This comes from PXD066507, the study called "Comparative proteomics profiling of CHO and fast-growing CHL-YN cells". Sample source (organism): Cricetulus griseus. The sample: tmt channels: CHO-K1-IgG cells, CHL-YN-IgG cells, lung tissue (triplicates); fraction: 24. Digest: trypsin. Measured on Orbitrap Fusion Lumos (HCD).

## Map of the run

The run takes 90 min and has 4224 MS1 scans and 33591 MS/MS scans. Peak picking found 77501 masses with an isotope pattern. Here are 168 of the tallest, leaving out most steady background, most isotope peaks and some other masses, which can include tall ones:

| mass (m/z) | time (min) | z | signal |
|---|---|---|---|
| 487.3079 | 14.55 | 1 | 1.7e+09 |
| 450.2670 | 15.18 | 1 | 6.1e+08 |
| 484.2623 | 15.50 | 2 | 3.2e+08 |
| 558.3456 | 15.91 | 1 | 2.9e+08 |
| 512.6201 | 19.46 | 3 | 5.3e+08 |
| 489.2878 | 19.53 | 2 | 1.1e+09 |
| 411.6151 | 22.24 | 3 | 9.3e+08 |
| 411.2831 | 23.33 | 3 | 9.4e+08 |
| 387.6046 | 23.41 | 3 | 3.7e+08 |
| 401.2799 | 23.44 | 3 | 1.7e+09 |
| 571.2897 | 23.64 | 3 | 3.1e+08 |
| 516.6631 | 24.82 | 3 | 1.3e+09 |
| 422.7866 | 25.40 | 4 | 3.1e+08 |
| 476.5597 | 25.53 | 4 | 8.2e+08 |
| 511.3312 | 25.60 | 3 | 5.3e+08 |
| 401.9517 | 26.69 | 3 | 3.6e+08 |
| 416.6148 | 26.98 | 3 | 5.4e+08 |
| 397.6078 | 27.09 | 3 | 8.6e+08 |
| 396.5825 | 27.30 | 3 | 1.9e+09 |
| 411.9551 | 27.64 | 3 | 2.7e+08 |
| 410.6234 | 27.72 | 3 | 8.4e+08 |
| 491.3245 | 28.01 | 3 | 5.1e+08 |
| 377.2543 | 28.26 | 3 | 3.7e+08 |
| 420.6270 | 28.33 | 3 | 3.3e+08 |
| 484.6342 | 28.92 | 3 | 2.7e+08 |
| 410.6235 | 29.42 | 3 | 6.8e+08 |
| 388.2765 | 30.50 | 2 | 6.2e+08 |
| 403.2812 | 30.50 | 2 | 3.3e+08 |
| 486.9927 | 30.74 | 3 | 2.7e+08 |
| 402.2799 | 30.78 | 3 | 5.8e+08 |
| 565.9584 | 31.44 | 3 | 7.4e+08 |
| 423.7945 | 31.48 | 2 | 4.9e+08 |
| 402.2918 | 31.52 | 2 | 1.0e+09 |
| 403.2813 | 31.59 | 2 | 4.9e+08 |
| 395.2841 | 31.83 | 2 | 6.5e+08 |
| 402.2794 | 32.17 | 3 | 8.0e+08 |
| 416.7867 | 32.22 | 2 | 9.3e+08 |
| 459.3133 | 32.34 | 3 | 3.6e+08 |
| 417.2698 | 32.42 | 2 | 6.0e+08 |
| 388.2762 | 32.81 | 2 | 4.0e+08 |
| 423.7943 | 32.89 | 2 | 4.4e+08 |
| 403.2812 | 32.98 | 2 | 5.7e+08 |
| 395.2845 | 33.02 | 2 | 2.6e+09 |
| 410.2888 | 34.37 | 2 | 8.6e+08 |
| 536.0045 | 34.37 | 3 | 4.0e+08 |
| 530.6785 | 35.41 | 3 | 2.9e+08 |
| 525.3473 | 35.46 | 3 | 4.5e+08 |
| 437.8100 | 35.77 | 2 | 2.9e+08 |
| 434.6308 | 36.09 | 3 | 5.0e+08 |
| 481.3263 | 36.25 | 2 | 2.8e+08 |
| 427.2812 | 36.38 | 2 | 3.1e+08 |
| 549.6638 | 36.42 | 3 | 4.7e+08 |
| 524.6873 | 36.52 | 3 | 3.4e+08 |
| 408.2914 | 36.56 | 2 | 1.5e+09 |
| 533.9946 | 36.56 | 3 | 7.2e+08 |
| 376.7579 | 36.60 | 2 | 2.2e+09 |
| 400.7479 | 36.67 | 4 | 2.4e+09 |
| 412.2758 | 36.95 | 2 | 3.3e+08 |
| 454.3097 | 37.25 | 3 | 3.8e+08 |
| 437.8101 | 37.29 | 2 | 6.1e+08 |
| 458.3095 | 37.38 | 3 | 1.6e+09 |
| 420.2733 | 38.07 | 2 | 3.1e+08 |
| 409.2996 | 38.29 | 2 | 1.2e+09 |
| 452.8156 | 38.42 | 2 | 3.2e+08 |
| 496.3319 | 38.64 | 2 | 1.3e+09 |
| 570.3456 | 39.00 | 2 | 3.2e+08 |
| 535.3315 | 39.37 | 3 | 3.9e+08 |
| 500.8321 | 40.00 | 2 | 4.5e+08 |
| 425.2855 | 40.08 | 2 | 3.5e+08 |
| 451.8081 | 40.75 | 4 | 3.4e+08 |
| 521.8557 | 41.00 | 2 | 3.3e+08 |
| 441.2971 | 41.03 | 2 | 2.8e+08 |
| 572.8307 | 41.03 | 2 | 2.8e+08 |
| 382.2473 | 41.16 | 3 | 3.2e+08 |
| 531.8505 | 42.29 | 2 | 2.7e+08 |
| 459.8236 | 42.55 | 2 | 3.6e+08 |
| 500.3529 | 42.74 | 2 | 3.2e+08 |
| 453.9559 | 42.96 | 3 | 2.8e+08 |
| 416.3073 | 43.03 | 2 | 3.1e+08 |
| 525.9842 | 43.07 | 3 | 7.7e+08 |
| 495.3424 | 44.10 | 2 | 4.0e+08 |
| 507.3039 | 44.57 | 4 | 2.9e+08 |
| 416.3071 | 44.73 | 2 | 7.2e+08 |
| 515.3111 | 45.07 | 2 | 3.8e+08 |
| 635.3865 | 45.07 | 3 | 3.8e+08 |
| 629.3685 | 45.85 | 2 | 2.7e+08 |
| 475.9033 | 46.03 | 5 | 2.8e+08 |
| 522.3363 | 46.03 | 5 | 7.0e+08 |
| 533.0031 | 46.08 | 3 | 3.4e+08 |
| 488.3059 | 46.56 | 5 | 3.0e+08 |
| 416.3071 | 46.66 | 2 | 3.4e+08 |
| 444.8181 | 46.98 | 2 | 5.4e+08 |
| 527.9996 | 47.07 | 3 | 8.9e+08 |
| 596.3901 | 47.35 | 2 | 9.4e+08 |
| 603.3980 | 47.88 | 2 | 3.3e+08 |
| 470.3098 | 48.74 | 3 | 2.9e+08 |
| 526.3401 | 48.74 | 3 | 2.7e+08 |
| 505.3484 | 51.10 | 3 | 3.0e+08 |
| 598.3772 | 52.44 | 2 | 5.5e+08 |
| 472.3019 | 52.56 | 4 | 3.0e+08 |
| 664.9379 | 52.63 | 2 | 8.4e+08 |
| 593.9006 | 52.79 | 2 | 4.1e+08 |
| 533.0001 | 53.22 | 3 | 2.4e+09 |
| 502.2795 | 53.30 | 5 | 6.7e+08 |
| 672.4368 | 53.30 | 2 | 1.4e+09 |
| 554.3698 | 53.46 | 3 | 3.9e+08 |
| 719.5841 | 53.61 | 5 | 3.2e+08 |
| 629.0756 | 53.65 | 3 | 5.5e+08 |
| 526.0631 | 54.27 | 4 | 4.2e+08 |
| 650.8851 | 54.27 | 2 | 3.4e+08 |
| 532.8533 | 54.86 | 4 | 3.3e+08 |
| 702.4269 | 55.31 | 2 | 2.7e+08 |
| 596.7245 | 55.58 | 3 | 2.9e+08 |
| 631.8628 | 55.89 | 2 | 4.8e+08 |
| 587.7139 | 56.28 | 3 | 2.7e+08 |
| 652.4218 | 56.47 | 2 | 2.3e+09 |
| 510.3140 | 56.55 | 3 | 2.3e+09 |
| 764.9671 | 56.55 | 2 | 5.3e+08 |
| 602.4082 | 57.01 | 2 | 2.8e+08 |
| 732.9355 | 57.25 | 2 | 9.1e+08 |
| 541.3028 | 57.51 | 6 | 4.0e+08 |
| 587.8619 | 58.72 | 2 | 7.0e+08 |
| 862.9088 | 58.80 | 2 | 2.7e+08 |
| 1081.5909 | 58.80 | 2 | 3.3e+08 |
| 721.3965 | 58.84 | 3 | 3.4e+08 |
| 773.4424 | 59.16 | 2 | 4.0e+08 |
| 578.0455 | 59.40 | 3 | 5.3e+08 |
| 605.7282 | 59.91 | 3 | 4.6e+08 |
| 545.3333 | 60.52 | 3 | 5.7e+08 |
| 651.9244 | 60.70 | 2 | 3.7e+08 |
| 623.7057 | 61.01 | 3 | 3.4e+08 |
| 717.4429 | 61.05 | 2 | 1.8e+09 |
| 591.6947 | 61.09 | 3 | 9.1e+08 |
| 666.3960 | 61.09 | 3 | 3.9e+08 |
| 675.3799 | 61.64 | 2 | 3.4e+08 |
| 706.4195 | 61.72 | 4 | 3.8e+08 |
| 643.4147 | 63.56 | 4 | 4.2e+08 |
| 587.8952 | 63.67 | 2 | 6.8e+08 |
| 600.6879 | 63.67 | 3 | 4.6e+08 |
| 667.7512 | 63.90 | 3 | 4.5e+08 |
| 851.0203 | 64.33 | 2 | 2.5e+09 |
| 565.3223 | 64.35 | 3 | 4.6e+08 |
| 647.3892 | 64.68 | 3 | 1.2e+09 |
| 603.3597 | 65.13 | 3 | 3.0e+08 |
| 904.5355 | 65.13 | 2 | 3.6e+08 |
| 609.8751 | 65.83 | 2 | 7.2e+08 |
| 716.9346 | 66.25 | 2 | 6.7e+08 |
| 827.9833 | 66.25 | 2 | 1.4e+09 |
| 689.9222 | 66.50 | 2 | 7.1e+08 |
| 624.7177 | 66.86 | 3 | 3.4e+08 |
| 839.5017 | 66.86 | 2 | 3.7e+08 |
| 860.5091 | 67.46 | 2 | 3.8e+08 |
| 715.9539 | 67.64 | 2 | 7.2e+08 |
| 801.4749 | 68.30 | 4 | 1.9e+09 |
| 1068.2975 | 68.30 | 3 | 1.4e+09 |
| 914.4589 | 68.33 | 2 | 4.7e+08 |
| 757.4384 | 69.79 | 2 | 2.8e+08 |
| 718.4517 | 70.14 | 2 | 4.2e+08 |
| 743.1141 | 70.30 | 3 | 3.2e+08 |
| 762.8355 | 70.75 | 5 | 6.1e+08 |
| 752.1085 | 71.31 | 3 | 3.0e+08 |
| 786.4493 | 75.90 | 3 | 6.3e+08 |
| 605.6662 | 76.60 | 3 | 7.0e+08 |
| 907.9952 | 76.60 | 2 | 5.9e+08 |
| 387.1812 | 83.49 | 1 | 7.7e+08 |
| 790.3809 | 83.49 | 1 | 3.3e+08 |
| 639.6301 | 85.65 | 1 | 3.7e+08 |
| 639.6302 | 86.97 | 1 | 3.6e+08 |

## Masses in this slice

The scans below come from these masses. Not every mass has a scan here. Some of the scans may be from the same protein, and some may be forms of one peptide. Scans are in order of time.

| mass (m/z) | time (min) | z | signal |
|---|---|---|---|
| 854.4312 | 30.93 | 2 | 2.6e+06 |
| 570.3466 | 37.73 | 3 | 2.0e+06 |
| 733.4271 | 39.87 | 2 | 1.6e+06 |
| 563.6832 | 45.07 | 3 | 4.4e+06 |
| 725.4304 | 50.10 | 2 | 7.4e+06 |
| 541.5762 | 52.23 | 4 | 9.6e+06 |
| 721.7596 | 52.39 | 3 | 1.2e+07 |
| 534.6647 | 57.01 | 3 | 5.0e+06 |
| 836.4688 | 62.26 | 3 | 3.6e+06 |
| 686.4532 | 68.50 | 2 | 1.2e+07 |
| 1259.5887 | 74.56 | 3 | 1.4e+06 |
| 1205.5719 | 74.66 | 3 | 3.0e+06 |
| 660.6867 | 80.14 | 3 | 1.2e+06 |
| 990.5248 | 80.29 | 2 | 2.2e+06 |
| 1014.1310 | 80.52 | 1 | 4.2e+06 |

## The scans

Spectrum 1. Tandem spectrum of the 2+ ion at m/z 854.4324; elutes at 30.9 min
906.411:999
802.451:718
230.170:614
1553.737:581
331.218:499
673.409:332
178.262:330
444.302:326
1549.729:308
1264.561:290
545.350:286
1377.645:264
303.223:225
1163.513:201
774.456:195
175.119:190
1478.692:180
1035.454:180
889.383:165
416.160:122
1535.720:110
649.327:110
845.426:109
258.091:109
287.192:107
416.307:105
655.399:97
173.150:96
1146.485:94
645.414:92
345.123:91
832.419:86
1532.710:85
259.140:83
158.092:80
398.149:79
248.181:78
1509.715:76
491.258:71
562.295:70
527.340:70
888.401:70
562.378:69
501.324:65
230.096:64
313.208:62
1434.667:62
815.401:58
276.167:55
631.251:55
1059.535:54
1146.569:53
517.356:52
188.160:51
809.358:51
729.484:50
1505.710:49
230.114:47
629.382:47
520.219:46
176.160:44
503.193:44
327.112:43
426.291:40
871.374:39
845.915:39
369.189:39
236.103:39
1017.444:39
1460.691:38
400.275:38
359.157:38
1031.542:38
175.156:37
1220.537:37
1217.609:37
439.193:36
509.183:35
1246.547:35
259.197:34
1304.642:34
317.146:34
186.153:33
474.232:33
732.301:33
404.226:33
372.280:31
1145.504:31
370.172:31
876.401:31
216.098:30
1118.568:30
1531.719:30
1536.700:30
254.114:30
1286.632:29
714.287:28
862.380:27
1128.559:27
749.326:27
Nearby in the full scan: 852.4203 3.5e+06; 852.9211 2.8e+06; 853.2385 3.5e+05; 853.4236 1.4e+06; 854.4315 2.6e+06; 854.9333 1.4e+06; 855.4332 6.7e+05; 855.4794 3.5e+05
First choice: [+229.1629]-TLTQEPC[+57.0215]SASQTR, probability 0.99
Annotation:
* 158.092 = y1-NH3
* 175.119 = y1
* 216.098 = int(SQ)
* 230.096 = int(PC[+57.0215]-CO)
* 230.114 = int(TQ)
* 230.170 = tag ion
* 258.091 = int(PC[+57.0215])
* 259.140 = y2-NH3
* 276.167 = y2
* 303.223 = a1
* 317.146 = int(SQT)
* 327.112 = int(PC[+57.0215]S-H2O)
* 331.218 = b1
* 345.123 = int(PC[+57.0215]S)
* 359.157 = int(TQE)
* 404.226 = y3
* 416.160 = int(PC[+57.0215]SA)
* 416.307 = a2
* 426.291 = b2-H2O
* 444.302 = b2
* 474.232 = y4-NH3
* 491.258 = y4
* 503.193 = int(PC[+57.0215]SAS)
* 517.356 = a3
* 527.340 = b3-H2O
* 545.350 = b3
* 562.295 = y5
* 631.251 = int(PC[+57.0215]SASQ)
* 645.414 = a4
* 649.327 = y6
* 655.399 = b4-H2O
* 673.409 = b4
* 774.456 = a5
* 802.451 = b5
* 809.358 = y7
* 845.426 = precursor-H2O++
* 845.915 = precursor-NH3++
* 888.401 = y8-H2O
* 889.383 = y8-NH3
* 906.411 = y8
* 1017.444 = y9-H2O
* 1031.542 = a7
* 1035.454 = y9
* 1059.535 = b7
* 1118.568 = a8
* 1128.559 = b8-H2O
* 1145.504 = y10-H2O
* 1146.485 = y10-NH3
* 1146.569 = b8
* 1163.513 = y10
* 1217.609 = b9
* 1246.547 = y11-H2O
* 1264.561 = y11
* 1286.632 = b10-H2O
* 1304.642 = b10
* 1377.645 = y12

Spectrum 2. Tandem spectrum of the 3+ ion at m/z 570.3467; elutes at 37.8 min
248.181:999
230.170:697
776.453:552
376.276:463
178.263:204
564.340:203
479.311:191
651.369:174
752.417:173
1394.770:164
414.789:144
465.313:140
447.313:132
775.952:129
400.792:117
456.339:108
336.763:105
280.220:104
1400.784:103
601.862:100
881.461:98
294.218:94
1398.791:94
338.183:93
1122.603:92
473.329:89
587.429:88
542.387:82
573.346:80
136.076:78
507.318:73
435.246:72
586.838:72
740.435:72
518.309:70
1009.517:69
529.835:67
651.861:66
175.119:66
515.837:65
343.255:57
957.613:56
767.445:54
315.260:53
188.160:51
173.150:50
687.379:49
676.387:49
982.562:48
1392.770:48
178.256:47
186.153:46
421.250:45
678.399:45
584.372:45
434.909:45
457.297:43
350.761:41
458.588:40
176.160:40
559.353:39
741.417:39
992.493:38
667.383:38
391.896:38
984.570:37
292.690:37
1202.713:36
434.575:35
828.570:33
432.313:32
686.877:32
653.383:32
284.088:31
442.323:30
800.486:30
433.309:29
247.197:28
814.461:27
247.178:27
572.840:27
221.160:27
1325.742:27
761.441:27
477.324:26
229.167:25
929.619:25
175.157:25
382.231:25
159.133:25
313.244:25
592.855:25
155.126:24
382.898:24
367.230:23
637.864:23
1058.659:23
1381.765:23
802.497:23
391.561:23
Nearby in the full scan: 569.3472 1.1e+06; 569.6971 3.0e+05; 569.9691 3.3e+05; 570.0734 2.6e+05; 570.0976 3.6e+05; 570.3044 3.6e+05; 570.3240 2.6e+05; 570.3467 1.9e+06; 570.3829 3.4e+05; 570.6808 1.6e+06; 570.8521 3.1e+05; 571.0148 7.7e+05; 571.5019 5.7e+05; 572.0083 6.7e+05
First choice: [+229.1629]-K[+229.1629]LQETSGMK[+229.1629], probability 0.99
Annotation:
* 230.170 = tag ion
* 294.218 = b1++
* 350.761 = b2++
* 376.276 = y1
* 414.789 = b3++
* 479.311 = b4++
* 507.318 = y2
* 529.835 = b5++
* 564.340 = y3
* 573.346 = b6++
* 587.429 = b1
* 592.855 = b7-H2O++
* 601.862 = b7++
* 651.369 = y4
* 667.383 = b8++
* 752.417 = y5
* 828.570 = b3
* 881.461 = y6
* 929.619 = a4
* 957.613 = b4
* 992.493 = y7-NH3
* 1009.517 = y7
* 1058.659 = b5
* 1122.603 = y8
* 1202.713 = b7

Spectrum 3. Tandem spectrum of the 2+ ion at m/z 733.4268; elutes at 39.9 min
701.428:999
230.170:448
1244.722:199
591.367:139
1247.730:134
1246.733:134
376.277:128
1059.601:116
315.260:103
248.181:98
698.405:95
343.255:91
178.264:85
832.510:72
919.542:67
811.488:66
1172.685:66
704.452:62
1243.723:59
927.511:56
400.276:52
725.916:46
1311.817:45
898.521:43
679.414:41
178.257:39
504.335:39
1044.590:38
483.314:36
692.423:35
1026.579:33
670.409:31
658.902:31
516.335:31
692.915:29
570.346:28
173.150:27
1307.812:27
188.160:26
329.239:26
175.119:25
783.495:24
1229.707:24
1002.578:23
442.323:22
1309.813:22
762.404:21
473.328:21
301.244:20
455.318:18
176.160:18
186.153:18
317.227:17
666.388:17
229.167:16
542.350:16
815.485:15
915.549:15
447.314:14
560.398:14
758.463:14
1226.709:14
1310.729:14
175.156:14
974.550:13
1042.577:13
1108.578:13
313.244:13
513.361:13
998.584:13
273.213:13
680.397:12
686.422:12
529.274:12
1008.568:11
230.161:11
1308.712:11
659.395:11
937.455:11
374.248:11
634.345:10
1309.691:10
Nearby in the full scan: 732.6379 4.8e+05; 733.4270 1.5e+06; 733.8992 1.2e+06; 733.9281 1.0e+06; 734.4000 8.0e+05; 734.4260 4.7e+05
First choice: [+229.1629]-LGM[+15.9949]SQISQK[+229.1629], probability 0.99
Annotation:
* 230.170 = tag ion
* 315.260 = a1
* 343.255 = b1
* 376.277 = y1
* 400.276 = b2
* 483.314 = b3-CH4SO
* 504.335 = y2
* 570.346 = b4-CH4SO
* 591.367 = y3
* 634.345 = b4
* 698.405 = b5-CH4SO
* 701.428 = precursor-CH4SO++
* 704.452 = y4
* 762.404 = b5
* 811.488 = b6-CH4SO
* 815.485 = y5-NH3
* 832.510 = y5
* 898.521 = b7-CH4SO
* 919.542 = y6
* 1002.578 = y7-CH4SO
* 1026.579 = b8-CH4SO
* 1059.601 = y8-CH4SO

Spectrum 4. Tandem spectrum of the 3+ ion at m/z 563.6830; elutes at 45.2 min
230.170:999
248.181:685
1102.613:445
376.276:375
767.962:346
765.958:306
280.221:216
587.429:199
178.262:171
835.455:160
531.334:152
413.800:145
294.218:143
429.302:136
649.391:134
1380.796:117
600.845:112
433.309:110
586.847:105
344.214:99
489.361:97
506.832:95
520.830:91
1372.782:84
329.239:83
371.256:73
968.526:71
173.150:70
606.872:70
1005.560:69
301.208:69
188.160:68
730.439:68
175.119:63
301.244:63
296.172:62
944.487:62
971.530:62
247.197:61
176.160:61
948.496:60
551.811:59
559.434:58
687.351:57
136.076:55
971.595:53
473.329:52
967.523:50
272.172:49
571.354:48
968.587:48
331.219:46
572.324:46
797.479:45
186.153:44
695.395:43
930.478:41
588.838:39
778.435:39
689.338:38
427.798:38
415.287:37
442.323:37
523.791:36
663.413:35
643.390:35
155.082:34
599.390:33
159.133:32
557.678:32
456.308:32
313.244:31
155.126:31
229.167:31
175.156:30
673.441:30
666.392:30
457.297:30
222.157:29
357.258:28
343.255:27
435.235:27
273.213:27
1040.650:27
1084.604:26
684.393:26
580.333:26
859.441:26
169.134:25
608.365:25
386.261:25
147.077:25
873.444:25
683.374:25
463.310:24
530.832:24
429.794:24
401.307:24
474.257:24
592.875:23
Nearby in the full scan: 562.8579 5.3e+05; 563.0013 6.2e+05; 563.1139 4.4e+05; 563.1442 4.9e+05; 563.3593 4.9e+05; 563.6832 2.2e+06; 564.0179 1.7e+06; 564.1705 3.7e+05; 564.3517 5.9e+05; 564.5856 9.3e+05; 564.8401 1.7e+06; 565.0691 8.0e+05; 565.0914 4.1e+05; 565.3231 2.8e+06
First choice: [+229.1629]-K[+229.1629]PGLGEC[+57.0215]LK[+229.1629], probability 0.99
Annotation:
* 230.170 = tag ion
* 294.218 = b1++
* 371.256 = b3++
* 376.276 = y1
* 427.798 = b4++
* 456.308 = b5++
* 489.361 = y2
* 520.830 = b6++
* 551.811 = y8++
* 557.678 = precursor-H2O+++
* 559.434 = a1
* 587.429 = b1
* 600.845 = b7++
* 649.391 = y3
* 778.435 = y4
* 835.455 = y5
* 1005.560 = y7
* 1040.650 = b6
* 1084.604 = y8-H2O
* 1102.613 = y8

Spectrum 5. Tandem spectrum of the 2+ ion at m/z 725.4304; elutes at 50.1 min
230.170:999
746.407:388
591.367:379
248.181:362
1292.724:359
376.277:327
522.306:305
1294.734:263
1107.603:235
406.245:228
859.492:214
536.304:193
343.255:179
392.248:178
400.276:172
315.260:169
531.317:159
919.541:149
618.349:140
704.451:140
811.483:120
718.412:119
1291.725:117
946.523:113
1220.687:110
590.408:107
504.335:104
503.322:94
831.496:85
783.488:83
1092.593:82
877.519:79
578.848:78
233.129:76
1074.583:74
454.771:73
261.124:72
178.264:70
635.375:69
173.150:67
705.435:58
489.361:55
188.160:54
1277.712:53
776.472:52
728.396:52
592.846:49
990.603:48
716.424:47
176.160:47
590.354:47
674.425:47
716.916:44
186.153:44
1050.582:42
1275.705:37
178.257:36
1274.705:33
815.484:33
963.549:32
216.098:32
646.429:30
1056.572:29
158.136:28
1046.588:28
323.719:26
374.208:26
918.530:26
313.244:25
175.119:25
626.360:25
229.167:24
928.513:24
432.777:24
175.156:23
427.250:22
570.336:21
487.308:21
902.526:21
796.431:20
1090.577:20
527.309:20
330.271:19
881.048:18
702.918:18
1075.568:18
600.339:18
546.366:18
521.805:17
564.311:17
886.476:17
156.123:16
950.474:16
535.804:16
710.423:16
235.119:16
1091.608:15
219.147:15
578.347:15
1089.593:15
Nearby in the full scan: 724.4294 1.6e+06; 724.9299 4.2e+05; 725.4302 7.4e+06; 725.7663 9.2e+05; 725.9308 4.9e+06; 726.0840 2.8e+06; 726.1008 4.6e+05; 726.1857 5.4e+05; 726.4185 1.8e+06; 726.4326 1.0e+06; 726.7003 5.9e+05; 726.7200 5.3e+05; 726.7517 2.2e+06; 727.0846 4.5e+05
Against scan 3, the neutral mass is about 15.99 Da lighter. Shared peaks include scan 3's b1, b2, y1, y2, y3, y4 and y6. Moved by the same mass: scan 3's b4 to 618.349, b5 to 746.407.
First choice: [+229.1629]-LGMSQISQK[+229.1629], probability 0.99
Annotation:
* 230.170 = tag ion
* 315.260 = a1
* 343.255 = b1
* 376.277 = y1
* 400.276 = b2
* 487.308 = y2-NH3
* 503.322 = a3
* 504.335 = y2
* 531.317 = b3
* 590.354 = a4
* 591.367 = y3
* 600.339 = b4-H2O
* 618.349 = b4
* 704.451 = y4
* 716.424 = precursor-H2O++
* 716.916 = precursor-NH3++
* 718.412 = a5
* 728.396 = b5-H2O
* 746.407 = b5
* 815.484 = y5-NH3
* 831.496 = a6
* 859.492 = b6
* 918.530 = a7
* 919.541 = y6
* 928.513 = b7-H2O
* 946.523 = b7
* 1046.588 = a8
* 1050.582 = y7
* 1056.572 = b8-H2O
* 1074.583 = b8
* 1089.593 = y8-H2O
* 1090.577 = y8-NH3
* 1107.603 = y8

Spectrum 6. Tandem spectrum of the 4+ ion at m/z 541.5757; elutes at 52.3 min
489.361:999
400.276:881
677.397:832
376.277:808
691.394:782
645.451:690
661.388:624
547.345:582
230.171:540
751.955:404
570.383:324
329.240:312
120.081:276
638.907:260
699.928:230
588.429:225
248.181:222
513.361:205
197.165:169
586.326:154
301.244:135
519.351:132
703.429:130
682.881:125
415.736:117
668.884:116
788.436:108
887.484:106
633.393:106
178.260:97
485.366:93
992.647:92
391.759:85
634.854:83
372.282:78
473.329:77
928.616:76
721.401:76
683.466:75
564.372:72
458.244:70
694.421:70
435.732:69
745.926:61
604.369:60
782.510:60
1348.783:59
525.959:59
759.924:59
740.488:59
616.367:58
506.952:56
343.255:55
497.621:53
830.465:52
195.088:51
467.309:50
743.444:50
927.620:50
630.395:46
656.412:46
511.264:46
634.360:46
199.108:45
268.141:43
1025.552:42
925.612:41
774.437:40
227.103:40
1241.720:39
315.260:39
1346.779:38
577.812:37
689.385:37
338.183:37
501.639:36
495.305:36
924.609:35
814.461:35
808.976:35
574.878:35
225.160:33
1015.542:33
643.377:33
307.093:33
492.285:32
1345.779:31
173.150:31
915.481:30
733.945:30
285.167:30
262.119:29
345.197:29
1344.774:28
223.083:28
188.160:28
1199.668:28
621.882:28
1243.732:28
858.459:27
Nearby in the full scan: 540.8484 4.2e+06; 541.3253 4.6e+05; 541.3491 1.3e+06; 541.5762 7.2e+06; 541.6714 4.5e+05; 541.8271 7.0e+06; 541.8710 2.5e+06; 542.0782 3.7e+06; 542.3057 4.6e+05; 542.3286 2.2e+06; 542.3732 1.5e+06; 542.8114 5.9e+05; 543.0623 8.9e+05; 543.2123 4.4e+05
First choice: [+229.1629]-VAFNPEQRPLHGVLK[+229.1629], probability 0.99
Annotation:
* 120.081 = Imm-F
* 195.088 = int(HG)
* 199.108 = int(PE-CO)
* 227.103 = int(PE)
* 230.171 = tag ion
* 262.119 = int(FN)
* 285.167 = int(QR)
* 301.244 = a1
* 329.240 = b1
* 372.282 = a2
* 376.277 = y1
* 391.759 = y5++
* 400.276 = b2
* 489.361 = y2
* 495.305 = int(QRPL)
* 501.639 = y11+++
* 506.952 = b11+++
* 511.264 = int(PEQR)
* 519.351 = a3
* 525.959 = b12+++
* 547.345 = b3
* 574.878 = y8++
* 577.812 = b8-NH3++
* 586.326 = b8++
* 588.429 = y3
* 630.395 = y9-NH3++
* 633.393 = a4
* 634.854 = b9++
* 638.907 = y9++
* 643.377 = b4-H2O
* 645.451 = y4
* 661.388 = b4
* 682.881 = b10-NH3++
* 691.394 = b10++
* 694.421 = y10-H2O++
* 703.429 = y10++
* 721.401 = int(PEQRPL)
* 743.444 = y11-NH3++
* 751.955 = y11++
* 759.924 = b11++
* 782.510 = y5
* 788.436 = b12++
* 808.976 = y12++
* 887.484 = b6
* 992.647 = y7
* 1015.542 = b7

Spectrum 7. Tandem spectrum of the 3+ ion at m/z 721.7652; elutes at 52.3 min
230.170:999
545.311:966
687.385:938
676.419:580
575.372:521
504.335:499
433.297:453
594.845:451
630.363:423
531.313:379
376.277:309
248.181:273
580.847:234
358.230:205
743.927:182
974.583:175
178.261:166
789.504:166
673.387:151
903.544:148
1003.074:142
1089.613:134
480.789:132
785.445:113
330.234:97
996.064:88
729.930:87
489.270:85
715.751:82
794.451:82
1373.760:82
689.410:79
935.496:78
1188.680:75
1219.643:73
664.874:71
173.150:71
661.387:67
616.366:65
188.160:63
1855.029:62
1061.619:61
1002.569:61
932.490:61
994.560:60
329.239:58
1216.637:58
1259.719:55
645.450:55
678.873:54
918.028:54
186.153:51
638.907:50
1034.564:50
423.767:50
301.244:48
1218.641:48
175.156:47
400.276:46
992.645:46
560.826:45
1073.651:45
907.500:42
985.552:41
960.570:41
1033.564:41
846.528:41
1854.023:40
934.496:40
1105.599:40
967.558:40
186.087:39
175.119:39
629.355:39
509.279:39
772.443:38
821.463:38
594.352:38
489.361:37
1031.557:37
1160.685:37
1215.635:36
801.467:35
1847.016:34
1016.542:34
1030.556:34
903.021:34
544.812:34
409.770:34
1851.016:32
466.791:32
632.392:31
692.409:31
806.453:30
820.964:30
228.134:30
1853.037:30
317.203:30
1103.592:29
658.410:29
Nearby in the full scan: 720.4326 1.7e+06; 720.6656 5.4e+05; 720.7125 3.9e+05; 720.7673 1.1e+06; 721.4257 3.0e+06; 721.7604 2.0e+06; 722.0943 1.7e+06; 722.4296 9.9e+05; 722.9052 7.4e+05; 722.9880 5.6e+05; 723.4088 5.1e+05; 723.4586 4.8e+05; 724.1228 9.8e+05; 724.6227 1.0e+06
First choice: [+229.1629]-QMK[+229.1629]NEVANLTAAGK[+229.1629] with an M+1 precursor, probability 0.90
Annotation:
* 186.087 = int(AN)
* 228.134 = int(NL)
* 230.170 = tag ion
* 330.234 = a1
* 358.230 = b1
* 376.277 = y1
* 423.767 = b3++
* 433.297 = y2
* 480.789 = b4++
* 489.270 = b2
* 504.335 = y3
* 545.311 = b5++
* 575.372 = y4
* 594.845 = b6++
* 630.363 = b7++
* 658.410 = y5-H2O
* 676.419 = y5
* 678.873 = b8-NH3++
* 687.385 = b8++
* 715.751 = precursor-NH3+++
* 743.927 = b9++
* 785.445 = b10-H2O++
* 789.504 = y6
* 794.451 = b10++
* 820.964 = b11-H2O++
* 821.463 = b11-NH3++
* 846.528 = b3
* 903.021 = y13++
* 903.544 = y7
* 960.570 = b4
* 974.583 = y8
* 1061.619 = a5
* 1073.651 = y9
* 1089.613 = b5
* 1160.685 = a6
* 1188.680 = b6
* 1259.719 = b7
* 1373.760 = b8

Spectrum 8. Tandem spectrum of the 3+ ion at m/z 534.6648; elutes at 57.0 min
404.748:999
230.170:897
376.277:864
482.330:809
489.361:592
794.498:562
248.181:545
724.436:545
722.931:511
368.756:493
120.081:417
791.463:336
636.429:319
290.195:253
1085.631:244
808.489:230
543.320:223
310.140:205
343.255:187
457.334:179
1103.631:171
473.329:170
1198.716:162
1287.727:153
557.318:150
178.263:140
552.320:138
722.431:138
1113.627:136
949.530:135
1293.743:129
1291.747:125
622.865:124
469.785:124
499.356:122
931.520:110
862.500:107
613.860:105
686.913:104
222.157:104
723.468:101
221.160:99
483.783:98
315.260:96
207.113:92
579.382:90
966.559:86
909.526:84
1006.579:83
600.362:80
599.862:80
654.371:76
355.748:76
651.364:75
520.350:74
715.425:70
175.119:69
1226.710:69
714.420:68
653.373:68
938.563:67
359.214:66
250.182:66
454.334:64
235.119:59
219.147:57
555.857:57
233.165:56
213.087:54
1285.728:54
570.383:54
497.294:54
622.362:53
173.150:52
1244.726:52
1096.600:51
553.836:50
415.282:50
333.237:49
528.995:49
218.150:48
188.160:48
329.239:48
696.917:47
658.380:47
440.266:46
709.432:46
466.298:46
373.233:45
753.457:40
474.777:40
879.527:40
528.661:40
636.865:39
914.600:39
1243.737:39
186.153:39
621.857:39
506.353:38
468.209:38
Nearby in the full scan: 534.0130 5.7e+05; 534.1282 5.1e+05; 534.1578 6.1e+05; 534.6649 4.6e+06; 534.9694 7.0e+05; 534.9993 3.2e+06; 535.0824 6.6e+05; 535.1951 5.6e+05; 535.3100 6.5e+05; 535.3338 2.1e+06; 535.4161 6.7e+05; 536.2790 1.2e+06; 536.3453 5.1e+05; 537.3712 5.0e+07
First choice: [+229.1629]-LRPPDASFLK[+229.1629], probability 0.99
Annotation:
* 120.081 = Imm-F
* 213.087 = int(PD)
* 230.170 = tag ion
* 250.182 = b2++
* 290.195 = b3-NH3++
* 310.140 = int(PPD)
* 315.260 = a1
* 343.255 = b1
* 376.277 = y1
* 404.748 = b5++
* 440.266 = b6++
* 468.209 = int(PPDAS)
* 474.777 = b7-H2O++
* 482.330 = b2-NH3
* 483.783 = b7++
* 489.361 = y2
* 499.356 = b2
* 528.661 = precursor-H2O+++
* 528.995 = precursor-NH3+++
* 543.320 = y8-H2O++
* 552.320 = y8++
* 557.318 = b8++
* 579.382 = b3-NH3
* 613.860 = b9++
* 621.857 = y9-NH3++
* 622.362 = y9-NH3++ iso1
* 636.429 = y3
* 723.468 = y4
* 791.463 = b5-NH3
* 794.498 = y5
* 808.489 = b5
* 862.500 = b6-NH3
* 879.527 = b6
* 909.526 = y6
* 938.563 = a7
* 949.530 = b7-NH3
* 966.559 = b7
* 1006.579 = y7
* 1085.631 = y8-H2O
* 1096.600 = b8-NH3
* 1103.631 = y8
* 1113.627 = b8
* 1198.716 = a9
* 1226.710 = b9

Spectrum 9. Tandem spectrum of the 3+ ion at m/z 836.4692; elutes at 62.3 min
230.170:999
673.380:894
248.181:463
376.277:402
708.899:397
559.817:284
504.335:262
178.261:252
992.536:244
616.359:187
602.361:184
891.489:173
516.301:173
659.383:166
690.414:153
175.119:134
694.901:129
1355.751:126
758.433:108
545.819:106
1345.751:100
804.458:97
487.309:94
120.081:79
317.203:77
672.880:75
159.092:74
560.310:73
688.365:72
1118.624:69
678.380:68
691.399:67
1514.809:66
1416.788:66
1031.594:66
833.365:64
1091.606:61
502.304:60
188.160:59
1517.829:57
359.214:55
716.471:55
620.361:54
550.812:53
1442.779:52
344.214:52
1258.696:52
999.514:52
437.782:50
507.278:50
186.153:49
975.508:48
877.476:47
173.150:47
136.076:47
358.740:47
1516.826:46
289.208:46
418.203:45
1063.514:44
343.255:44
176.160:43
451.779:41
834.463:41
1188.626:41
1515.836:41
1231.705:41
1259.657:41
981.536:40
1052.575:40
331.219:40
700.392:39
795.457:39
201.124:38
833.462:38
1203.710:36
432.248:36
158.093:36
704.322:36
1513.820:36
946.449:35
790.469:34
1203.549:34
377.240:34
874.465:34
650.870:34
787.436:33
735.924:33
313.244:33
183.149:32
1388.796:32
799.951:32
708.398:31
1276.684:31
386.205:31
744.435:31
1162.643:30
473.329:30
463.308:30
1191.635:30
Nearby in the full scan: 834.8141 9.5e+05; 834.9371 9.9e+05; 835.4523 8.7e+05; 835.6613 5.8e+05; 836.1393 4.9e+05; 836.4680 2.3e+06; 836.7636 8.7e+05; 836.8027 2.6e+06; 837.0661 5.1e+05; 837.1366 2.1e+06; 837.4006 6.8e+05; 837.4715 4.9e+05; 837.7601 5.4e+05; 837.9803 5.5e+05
First choice: [+229.1629]-EK[+229.1629]WESLNAVTSNWQK[+229.1629], probability 0.99
Annotation:
* 159.092 = Imm-W
* 201.124 = int(SL)
* 230.170 = tag ion
* 331.219 = a1
* 358.740 = b2++
* 359.214 = b1
* 376.277 = y1
* 386.205 = int(SLNA)
* 451.779 = b3++
* 487.309 = y2-NH3
* 504.335 = y2
* 516.301 = b4++
* 550.812 = b5-H2O++
* 559.817 = b5++
* 616.359 = b6++
* 673.380 = b7++
* 690.414 = y3
* 700.392 = b8-NH3++
* 708.899 = b8++
* 716.471 = b2
* 758.433 = b9++
* 787.436 = y4-NH3
* 799.951 = b10-H2O++
* 804.458 = y4
* 874.465 = y5-NH3
* 891.489 = y5
* 975.508 = y6-NH3
* 992.536 = y6
* 1031.594 = b4
* 1091.606 = y7
* 1118.624 = b5
* 1162.643 = y8
* 1203.710 = a6
* 1231.705 = b6
* 1259.657 = y9-NH3
* 1276.684 = y9
* 1345.751 = b7
* 1388.796 = a8
* 1416.788 = b8

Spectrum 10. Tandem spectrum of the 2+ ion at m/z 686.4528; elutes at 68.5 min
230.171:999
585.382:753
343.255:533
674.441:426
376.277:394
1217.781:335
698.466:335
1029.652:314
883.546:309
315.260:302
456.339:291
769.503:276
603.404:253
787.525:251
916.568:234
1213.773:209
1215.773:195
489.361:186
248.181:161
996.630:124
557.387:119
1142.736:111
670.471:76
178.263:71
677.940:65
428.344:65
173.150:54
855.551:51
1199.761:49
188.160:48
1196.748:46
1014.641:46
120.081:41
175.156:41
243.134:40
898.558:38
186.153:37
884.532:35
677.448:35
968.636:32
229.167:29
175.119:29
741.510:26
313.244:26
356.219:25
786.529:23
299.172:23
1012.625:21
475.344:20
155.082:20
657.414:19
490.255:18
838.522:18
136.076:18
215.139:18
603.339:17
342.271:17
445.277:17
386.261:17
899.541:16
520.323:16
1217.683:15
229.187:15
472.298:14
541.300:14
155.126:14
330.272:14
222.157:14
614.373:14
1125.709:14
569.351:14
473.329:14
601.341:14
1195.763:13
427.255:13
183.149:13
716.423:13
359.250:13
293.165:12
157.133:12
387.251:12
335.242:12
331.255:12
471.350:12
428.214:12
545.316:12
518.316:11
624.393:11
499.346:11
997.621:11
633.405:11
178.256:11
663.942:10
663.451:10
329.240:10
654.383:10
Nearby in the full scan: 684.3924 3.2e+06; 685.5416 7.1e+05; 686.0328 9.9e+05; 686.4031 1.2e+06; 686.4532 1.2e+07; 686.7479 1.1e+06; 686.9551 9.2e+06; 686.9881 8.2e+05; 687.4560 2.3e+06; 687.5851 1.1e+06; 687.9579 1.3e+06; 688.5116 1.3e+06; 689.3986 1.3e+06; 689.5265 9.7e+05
First choice: [+229.1629]-LLEIANLK[+229.1629], probability 0.99
Annotation:
* 215.139 = int(LE-CO)
* 230.171 = tag ion
* 243.134 = int(LE)
* 299.172 = int(IAN)
* 315.260 = a1
* 343.255 = b1
* 356.219 = int(LEI)
* 359.250 = y1-NH3
* 376.277 = y1
* 427.255 = int(LEIA)
* 428.214 = int(EIAN)
* 428.344 = a2
* 456.339 = b2
* 471.350 = y2-H2O
* 489.361 = y2
* 557.387 = a3
* 585.382 = b3
* 603.404 = y3
* 657.414 = y4-NH3
* 670.471 = a4
* 674.441 = y4
* 677.448 = precursor-H2O++
* 677.940 = precursor-NH3++
* 698.466 = b4
* 741.510 = a5
* 769.503 = b5
* 787.525 = y5
* 855.551 = a6
* 883.546 = b6
* 898.558 = y6-H2O
* 899.541 = y6-NH3
* 916.568 = y6
* 968.636 = a7
* 996.630 = b7
* 1012.625 = y7-NH3
* 1029.652 = y7

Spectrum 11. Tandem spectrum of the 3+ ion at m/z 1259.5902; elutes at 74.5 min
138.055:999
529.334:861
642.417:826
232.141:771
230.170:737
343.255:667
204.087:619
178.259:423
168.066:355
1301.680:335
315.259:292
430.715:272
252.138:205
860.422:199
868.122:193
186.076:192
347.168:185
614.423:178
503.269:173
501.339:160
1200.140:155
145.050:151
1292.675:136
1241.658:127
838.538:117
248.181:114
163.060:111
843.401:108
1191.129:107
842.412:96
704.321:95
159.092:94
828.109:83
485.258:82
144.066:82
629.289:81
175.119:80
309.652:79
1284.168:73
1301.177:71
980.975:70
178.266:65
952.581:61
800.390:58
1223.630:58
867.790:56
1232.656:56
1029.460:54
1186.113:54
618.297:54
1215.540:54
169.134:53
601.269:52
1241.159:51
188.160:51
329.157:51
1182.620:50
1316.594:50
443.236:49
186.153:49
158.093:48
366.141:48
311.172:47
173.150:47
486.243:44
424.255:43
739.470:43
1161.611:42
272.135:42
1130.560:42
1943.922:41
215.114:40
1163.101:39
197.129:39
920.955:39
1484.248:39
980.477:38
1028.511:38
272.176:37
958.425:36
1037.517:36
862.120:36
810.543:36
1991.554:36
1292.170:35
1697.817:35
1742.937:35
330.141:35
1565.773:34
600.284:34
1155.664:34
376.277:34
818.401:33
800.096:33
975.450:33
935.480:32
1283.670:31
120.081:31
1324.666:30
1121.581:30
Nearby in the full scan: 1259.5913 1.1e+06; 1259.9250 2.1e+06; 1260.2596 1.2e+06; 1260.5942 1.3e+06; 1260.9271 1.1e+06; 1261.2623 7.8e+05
First choice: [+229.1629]-LWLPVN[+1378.4757]LTWADLEDRDGR, probability 0.90
Annotation:
* 138.055 = HexNAc fragment oxonium
* 144.066 = HexNAc fragment oxonium
* 158.093 = y1-NH3
* 159.092 = Imm-W
* 168.066 = HexNAc-2H2O oxonium
* 169.134 = int(PV-CO)
* 175.119 = y1
* 186.076 = HexNAc-H2O oxonium
* 197.129 = int(PV)
* 204.087 = HexNAc oxonium
* 215.114 = y2-NH3
* 230.170 = tag ion
* 232.141 = y2
* 252.138 = y4++
* 272.135 = int(DR)
* 309.652 = y5++
* 311.172 = int(PVN)
* 315.259 = a1
* 329.157 = y3-H2O
* 330.141 = y3-NH3
* 343.255 = b1
* 347.168 = y3
* 366.141 = HexHexNAc oxonium
* 424.255 = int(LPVN)
* 430.715 = y7++
* 485.258 = y4-H2O
* 486.243 = y4-NH3
* 501.339 = a2
* 503.269 = y4
* 529.334 = b2
* 600.284 = y5-H2O
* 601.269 = y5-NH3
* 614.423 = a3
* 618.297 = y5
* 642.417 = b3
* 739.470 = b4
* 800.096 = Y0+++
* 810.543 = a5
* 838.538 = b5
* 842.412 = y7-H2O
* 843.401 = y7-NH3
* 860.422 = y7
* 867.790 = Y1+++
* 935.480 = y16++
* 952.581 = b6
* 958.425 = y8-NH3
* 975.450 = y8
* 1028.511 = y17++
* 1029.460 = y9-NH3
* 1215.540 = y10-NH3
* 1301.177 = Y1++
* 1316.594 = y11-NH3

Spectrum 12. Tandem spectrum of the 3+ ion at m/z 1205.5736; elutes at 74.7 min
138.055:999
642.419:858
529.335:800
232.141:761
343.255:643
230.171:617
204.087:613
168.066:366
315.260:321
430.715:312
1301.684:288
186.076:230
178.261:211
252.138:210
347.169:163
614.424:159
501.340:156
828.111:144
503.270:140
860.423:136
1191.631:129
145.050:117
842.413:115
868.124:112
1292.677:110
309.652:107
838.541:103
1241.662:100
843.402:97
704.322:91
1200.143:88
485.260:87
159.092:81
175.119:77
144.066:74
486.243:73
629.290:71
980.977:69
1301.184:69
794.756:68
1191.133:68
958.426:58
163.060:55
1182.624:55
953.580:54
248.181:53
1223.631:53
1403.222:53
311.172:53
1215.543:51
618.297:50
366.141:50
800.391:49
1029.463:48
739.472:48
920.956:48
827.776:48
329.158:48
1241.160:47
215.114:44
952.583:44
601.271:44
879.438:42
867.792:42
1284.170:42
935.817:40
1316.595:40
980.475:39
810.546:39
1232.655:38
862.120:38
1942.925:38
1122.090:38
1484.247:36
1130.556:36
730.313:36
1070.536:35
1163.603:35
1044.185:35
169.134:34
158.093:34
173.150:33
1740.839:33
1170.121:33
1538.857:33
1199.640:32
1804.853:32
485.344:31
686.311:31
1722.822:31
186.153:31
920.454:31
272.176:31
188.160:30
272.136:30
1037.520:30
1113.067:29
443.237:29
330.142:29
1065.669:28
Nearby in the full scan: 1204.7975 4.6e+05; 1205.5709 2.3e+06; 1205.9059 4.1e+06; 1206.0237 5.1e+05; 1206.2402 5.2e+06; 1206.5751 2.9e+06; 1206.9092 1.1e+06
First choice: [+229.1629]-LWLPVN[+1216.4229]LTWADLEDRDGR, probability 0.90
Annotation:
* 138.055 = HexNAc fragment oxonium
* 144.066 = HexNAc fragment oxonium
* 158.093 = y1-NH3
* 159.092 = Imm-W
* 168.066 = HexNAc-2H2O oxonium
* 175.119 = y1
* 186.076 = HexNAc-H2O oxonium
* 204.087 = HexNAc oxonium
* 215.114 = y2-NH3
* 230.171 = tag ion
* 232.141 = y2
* 252.138 = y4++
* 272.136 = int(DR)
* 309.652 = y5++
* 311.172 = int(PVN)
* 315.260 = a1
* 329.158 = y3-H2O
* 330.142 = y3-NH3
* 343.255 = b1
* 347.169 = y3
* 366.141 = HexHexNAc oxonium
* 430.715 = y7++
* 485.260 = y4-H2O
* 486.243 = y4-NH3
* 501.340 = a2
* 503.270 = y4
* 529.335 = b2
* 601.271 = y5-NH3
* 614.424 = a3
* 618.297 = y5
* 642.419 = b3
* 730.313 = y6-NH3
* 739.472 = b4
* 810.546 = a5
* 838.541 = b5
* 842.413 = y7-H2O
* 843.402 = y7-NH3
* 860.423 = y7
* 867.792 = Y1+++
* 868.124 = Y1+++ iso1
* 952.583 = b6
* 958.426 = y8-NH3
* 1029.463 = y9-NH3
* 1065.669 = b7
* 1199.640 = Y0++
* 1200.143 = Y0++ iso1
* 1215.543 = y10-NH3
* 1301.184 = Y1++
* 1316.595 = y11-NH3
* 1538.857 = b11

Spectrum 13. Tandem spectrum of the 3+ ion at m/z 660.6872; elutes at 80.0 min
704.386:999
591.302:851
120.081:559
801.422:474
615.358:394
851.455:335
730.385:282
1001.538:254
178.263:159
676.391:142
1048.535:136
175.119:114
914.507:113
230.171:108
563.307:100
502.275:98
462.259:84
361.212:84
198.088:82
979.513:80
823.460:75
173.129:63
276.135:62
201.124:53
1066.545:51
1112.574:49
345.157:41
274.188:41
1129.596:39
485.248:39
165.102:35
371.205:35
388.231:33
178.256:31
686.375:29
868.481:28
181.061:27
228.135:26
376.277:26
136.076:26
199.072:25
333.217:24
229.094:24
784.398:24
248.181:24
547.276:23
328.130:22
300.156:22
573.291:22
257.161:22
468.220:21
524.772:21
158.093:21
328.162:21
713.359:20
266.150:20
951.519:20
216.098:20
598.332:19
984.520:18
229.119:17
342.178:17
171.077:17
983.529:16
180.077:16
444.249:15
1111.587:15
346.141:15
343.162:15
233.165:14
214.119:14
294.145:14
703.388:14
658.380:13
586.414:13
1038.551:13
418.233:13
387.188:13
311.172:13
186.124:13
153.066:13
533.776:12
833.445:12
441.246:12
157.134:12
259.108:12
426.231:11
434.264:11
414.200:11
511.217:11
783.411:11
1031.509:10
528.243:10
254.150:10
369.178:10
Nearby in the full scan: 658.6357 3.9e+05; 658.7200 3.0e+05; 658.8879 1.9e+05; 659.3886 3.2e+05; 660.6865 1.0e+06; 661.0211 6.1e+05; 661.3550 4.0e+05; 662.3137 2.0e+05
First choice: [+229.1629]-MTELFQSLADLNNVR, probability 0.99
Annotation:
* 120.081 = Imm-F
* 158.093 = y1-NH3
* 173.129 = int(SL-CO)
* 175.119 = y1
* 186.124 = int(NV-CO)
* 198.088 = int(QS-H2O)
* 201.124 = int(SL)
* 214.119 = int(NV)
* 216.098 = int(QS)
* 228.135 = int(LN)
* 229.094 = int(NN)
* 229.119 = int(DL)
* 230.171 = tag ion
* 257.161 = y2-NH3
* 274.188 = y2
* 276.135 = int(FQ)
* 300.156 = int(LAD)
* 328.162 = int(NNV)
* 333.217 = a1
* 342.178 = int(LNN)
* 343.162 = int(DLN)
* 361.212 = b1
* 371.205 = y3-NH3
* 387.188 = int(SLAD)
* 388.231 = y3
* 414.200 = int(ADLN)
* 434.264 = a2
* 441.246 = int(LNNV)
* 444.249 = b2-H2O
* 462.259 = b2
* 485.248 = y4-NH3
* 502.275 = y4
* 563.307 = a3
* 573.291 = b3-H2O
* 591.302 = b3
* 598.332 = y5-NH3
* 615.358 = y5
* 676.391 = a4
* 686.375 = b4-H2O
* 704.386 = b4
* 713.359 = y6-NH3
* 730.385 = y6
* 783.411 = y7-H2O
* 784.398 = y7-NH3
* 801.422 = y7
* 823.460 = a5
* 833.445 = b5-H2O
* 851.455 = b5
* 914.507 = y8
* 951.519 = a6
* 979.513 = b6
* 983.529 = y9-H2O
* 984.520 = y9-NH3
* 1001.538 = y9
* 1038.551 = a7
* 1048.535 = b7-H2O
* 1066.545 = b7
* 1111.587 = y10-H2O
* 1112.574 = y10-NH3
* 1129.596 = y10

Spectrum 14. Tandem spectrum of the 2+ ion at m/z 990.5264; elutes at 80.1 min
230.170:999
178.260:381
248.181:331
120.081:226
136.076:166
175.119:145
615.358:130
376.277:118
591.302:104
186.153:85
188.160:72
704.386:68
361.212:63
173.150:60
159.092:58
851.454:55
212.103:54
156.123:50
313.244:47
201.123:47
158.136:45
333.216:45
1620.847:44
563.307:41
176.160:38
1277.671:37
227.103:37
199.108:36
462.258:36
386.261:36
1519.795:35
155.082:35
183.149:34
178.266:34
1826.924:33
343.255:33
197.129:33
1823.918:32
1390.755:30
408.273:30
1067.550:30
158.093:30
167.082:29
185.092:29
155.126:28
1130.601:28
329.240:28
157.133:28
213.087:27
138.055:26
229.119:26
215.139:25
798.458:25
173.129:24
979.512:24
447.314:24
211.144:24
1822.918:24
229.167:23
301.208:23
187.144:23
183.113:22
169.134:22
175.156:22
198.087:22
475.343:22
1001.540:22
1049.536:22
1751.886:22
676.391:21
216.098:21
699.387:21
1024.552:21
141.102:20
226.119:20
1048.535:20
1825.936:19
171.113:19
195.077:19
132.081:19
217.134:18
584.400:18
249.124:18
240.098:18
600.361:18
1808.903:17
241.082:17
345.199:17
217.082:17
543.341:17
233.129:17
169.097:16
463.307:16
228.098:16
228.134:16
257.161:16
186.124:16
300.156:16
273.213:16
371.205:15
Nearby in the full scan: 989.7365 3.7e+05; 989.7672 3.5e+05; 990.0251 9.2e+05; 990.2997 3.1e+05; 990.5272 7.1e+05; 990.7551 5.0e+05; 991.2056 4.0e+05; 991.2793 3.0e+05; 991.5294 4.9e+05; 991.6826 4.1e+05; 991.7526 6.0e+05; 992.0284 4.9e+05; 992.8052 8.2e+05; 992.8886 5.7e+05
Same neutral mass as scan 13, at another charge and at about the same time. Recurring here: that scan's b2, b3, b4, b5, b6, y1, y5 and y9.
First choice: [+229.1629]-MTELFQSLADLNNVR, probability 0.99
Annotation:
* 120.081 = Imm-F
* 158.093 = y1-NH3
* 175.119 = y1
* 230.170 = tag ion
* 257.161 = y2-NH3
* 300.156 = int(LAD)
* 333.216 = a1
* 361.212 = b1
* 371.205 = y3-NH3
* 462.258 = b2
* 563.307 = a3
* 591.302 = b3
* 615.358 = y5
* 676.391 = a4
* 704.386 = b4
* 851.454 = b5
* 979.512 = b6
* 1001.540 = y9
* 1048.535 = b7-H2O
* 1049.536 = b7-H2O iso1

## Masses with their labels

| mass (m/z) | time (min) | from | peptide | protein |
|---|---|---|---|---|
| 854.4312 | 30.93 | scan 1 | [+229.1629]-TLTQEPC[+57.0215]SASQTR | Utrn |
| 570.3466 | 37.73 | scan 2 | [+229.1629]-K[+229.1629]LQETSGMK[+229.1629] | Utrn |
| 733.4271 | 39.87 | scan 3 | [+229.1629]-LGM[+15.9949]SQISQK[+229.1629] | Utrn |
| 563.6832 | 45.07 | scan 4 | [+229.1629]-K[+229.1629]PGLGEC[+57.0215]LK[+229.1629] | Rrp1b |
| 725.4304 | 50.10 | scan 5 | [+229.1629]-LGMSQISQK[+229.1629] | Utrn |
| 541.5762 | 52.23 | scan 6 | [+229.1629]-VAFNPEQRPLHGVLK[+229.1629] | Rrp1b |
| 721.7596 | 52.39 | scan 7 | [+229.1629]-QMK[+229.1629]NEVANLTAAGK[+229.1629] with an M+1 precursor | ATP synthase subunit gamma (G3GR61) |
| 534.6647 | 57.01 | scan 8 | [+229.1629]-LRPPDASFLK[+229.1629] | Utrn |
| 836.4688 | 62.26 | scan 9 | [+229.1629]-EK[+229.1629]WESLNAVTSNWQK[+229.1629] | Utrn |
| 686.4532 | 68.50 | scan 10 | [+229.1629]-LLEIANLK[+229.1629] | Rrp1b |
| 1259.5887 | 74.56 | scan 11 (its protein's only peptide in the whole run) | [+229.1629]-LWLPVN[+1378.4757]LTWADLEDRDGR | Ceramide synthase 2 (A0A2Z6L8P9) (rests on one peptide) |
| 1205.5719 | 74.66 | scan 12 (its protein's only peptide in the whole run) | [+229.1629]-LWLPVN[+1216.4229]LTWADLEDRDGR | Ceramide synthase 2 (A0A2Z6L8P9) (rests on one peptide) |
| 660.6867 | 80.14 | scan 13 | [+229.1629]-MTELFQSLADLNNVR | Utrn |
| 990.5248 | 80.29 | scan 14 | [+229.1629]-MTELFQSLADLNNVR | Utrn |
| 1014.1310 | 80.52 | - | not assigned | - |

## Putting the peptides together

- Scans 1, 2, 3, 5, 8, 9, 13 and 14: 6 peptides of Utrophin (Utrn, A0A8C2MXZ2). These scans cover residues 642-650, 720-728, 2047-2056, 2185-2197, 2668-2682 and 2843-2857 of its 3430 residues.
- Scans 4, 6 and 10: 3 peptides of Ribosomal RNA processing protein 1 homolog B isoform X2 (Rrp1b, A0A8C2LUX2). These scans cover residues 264-272, 305-312 and 700-714 of its 745 residues.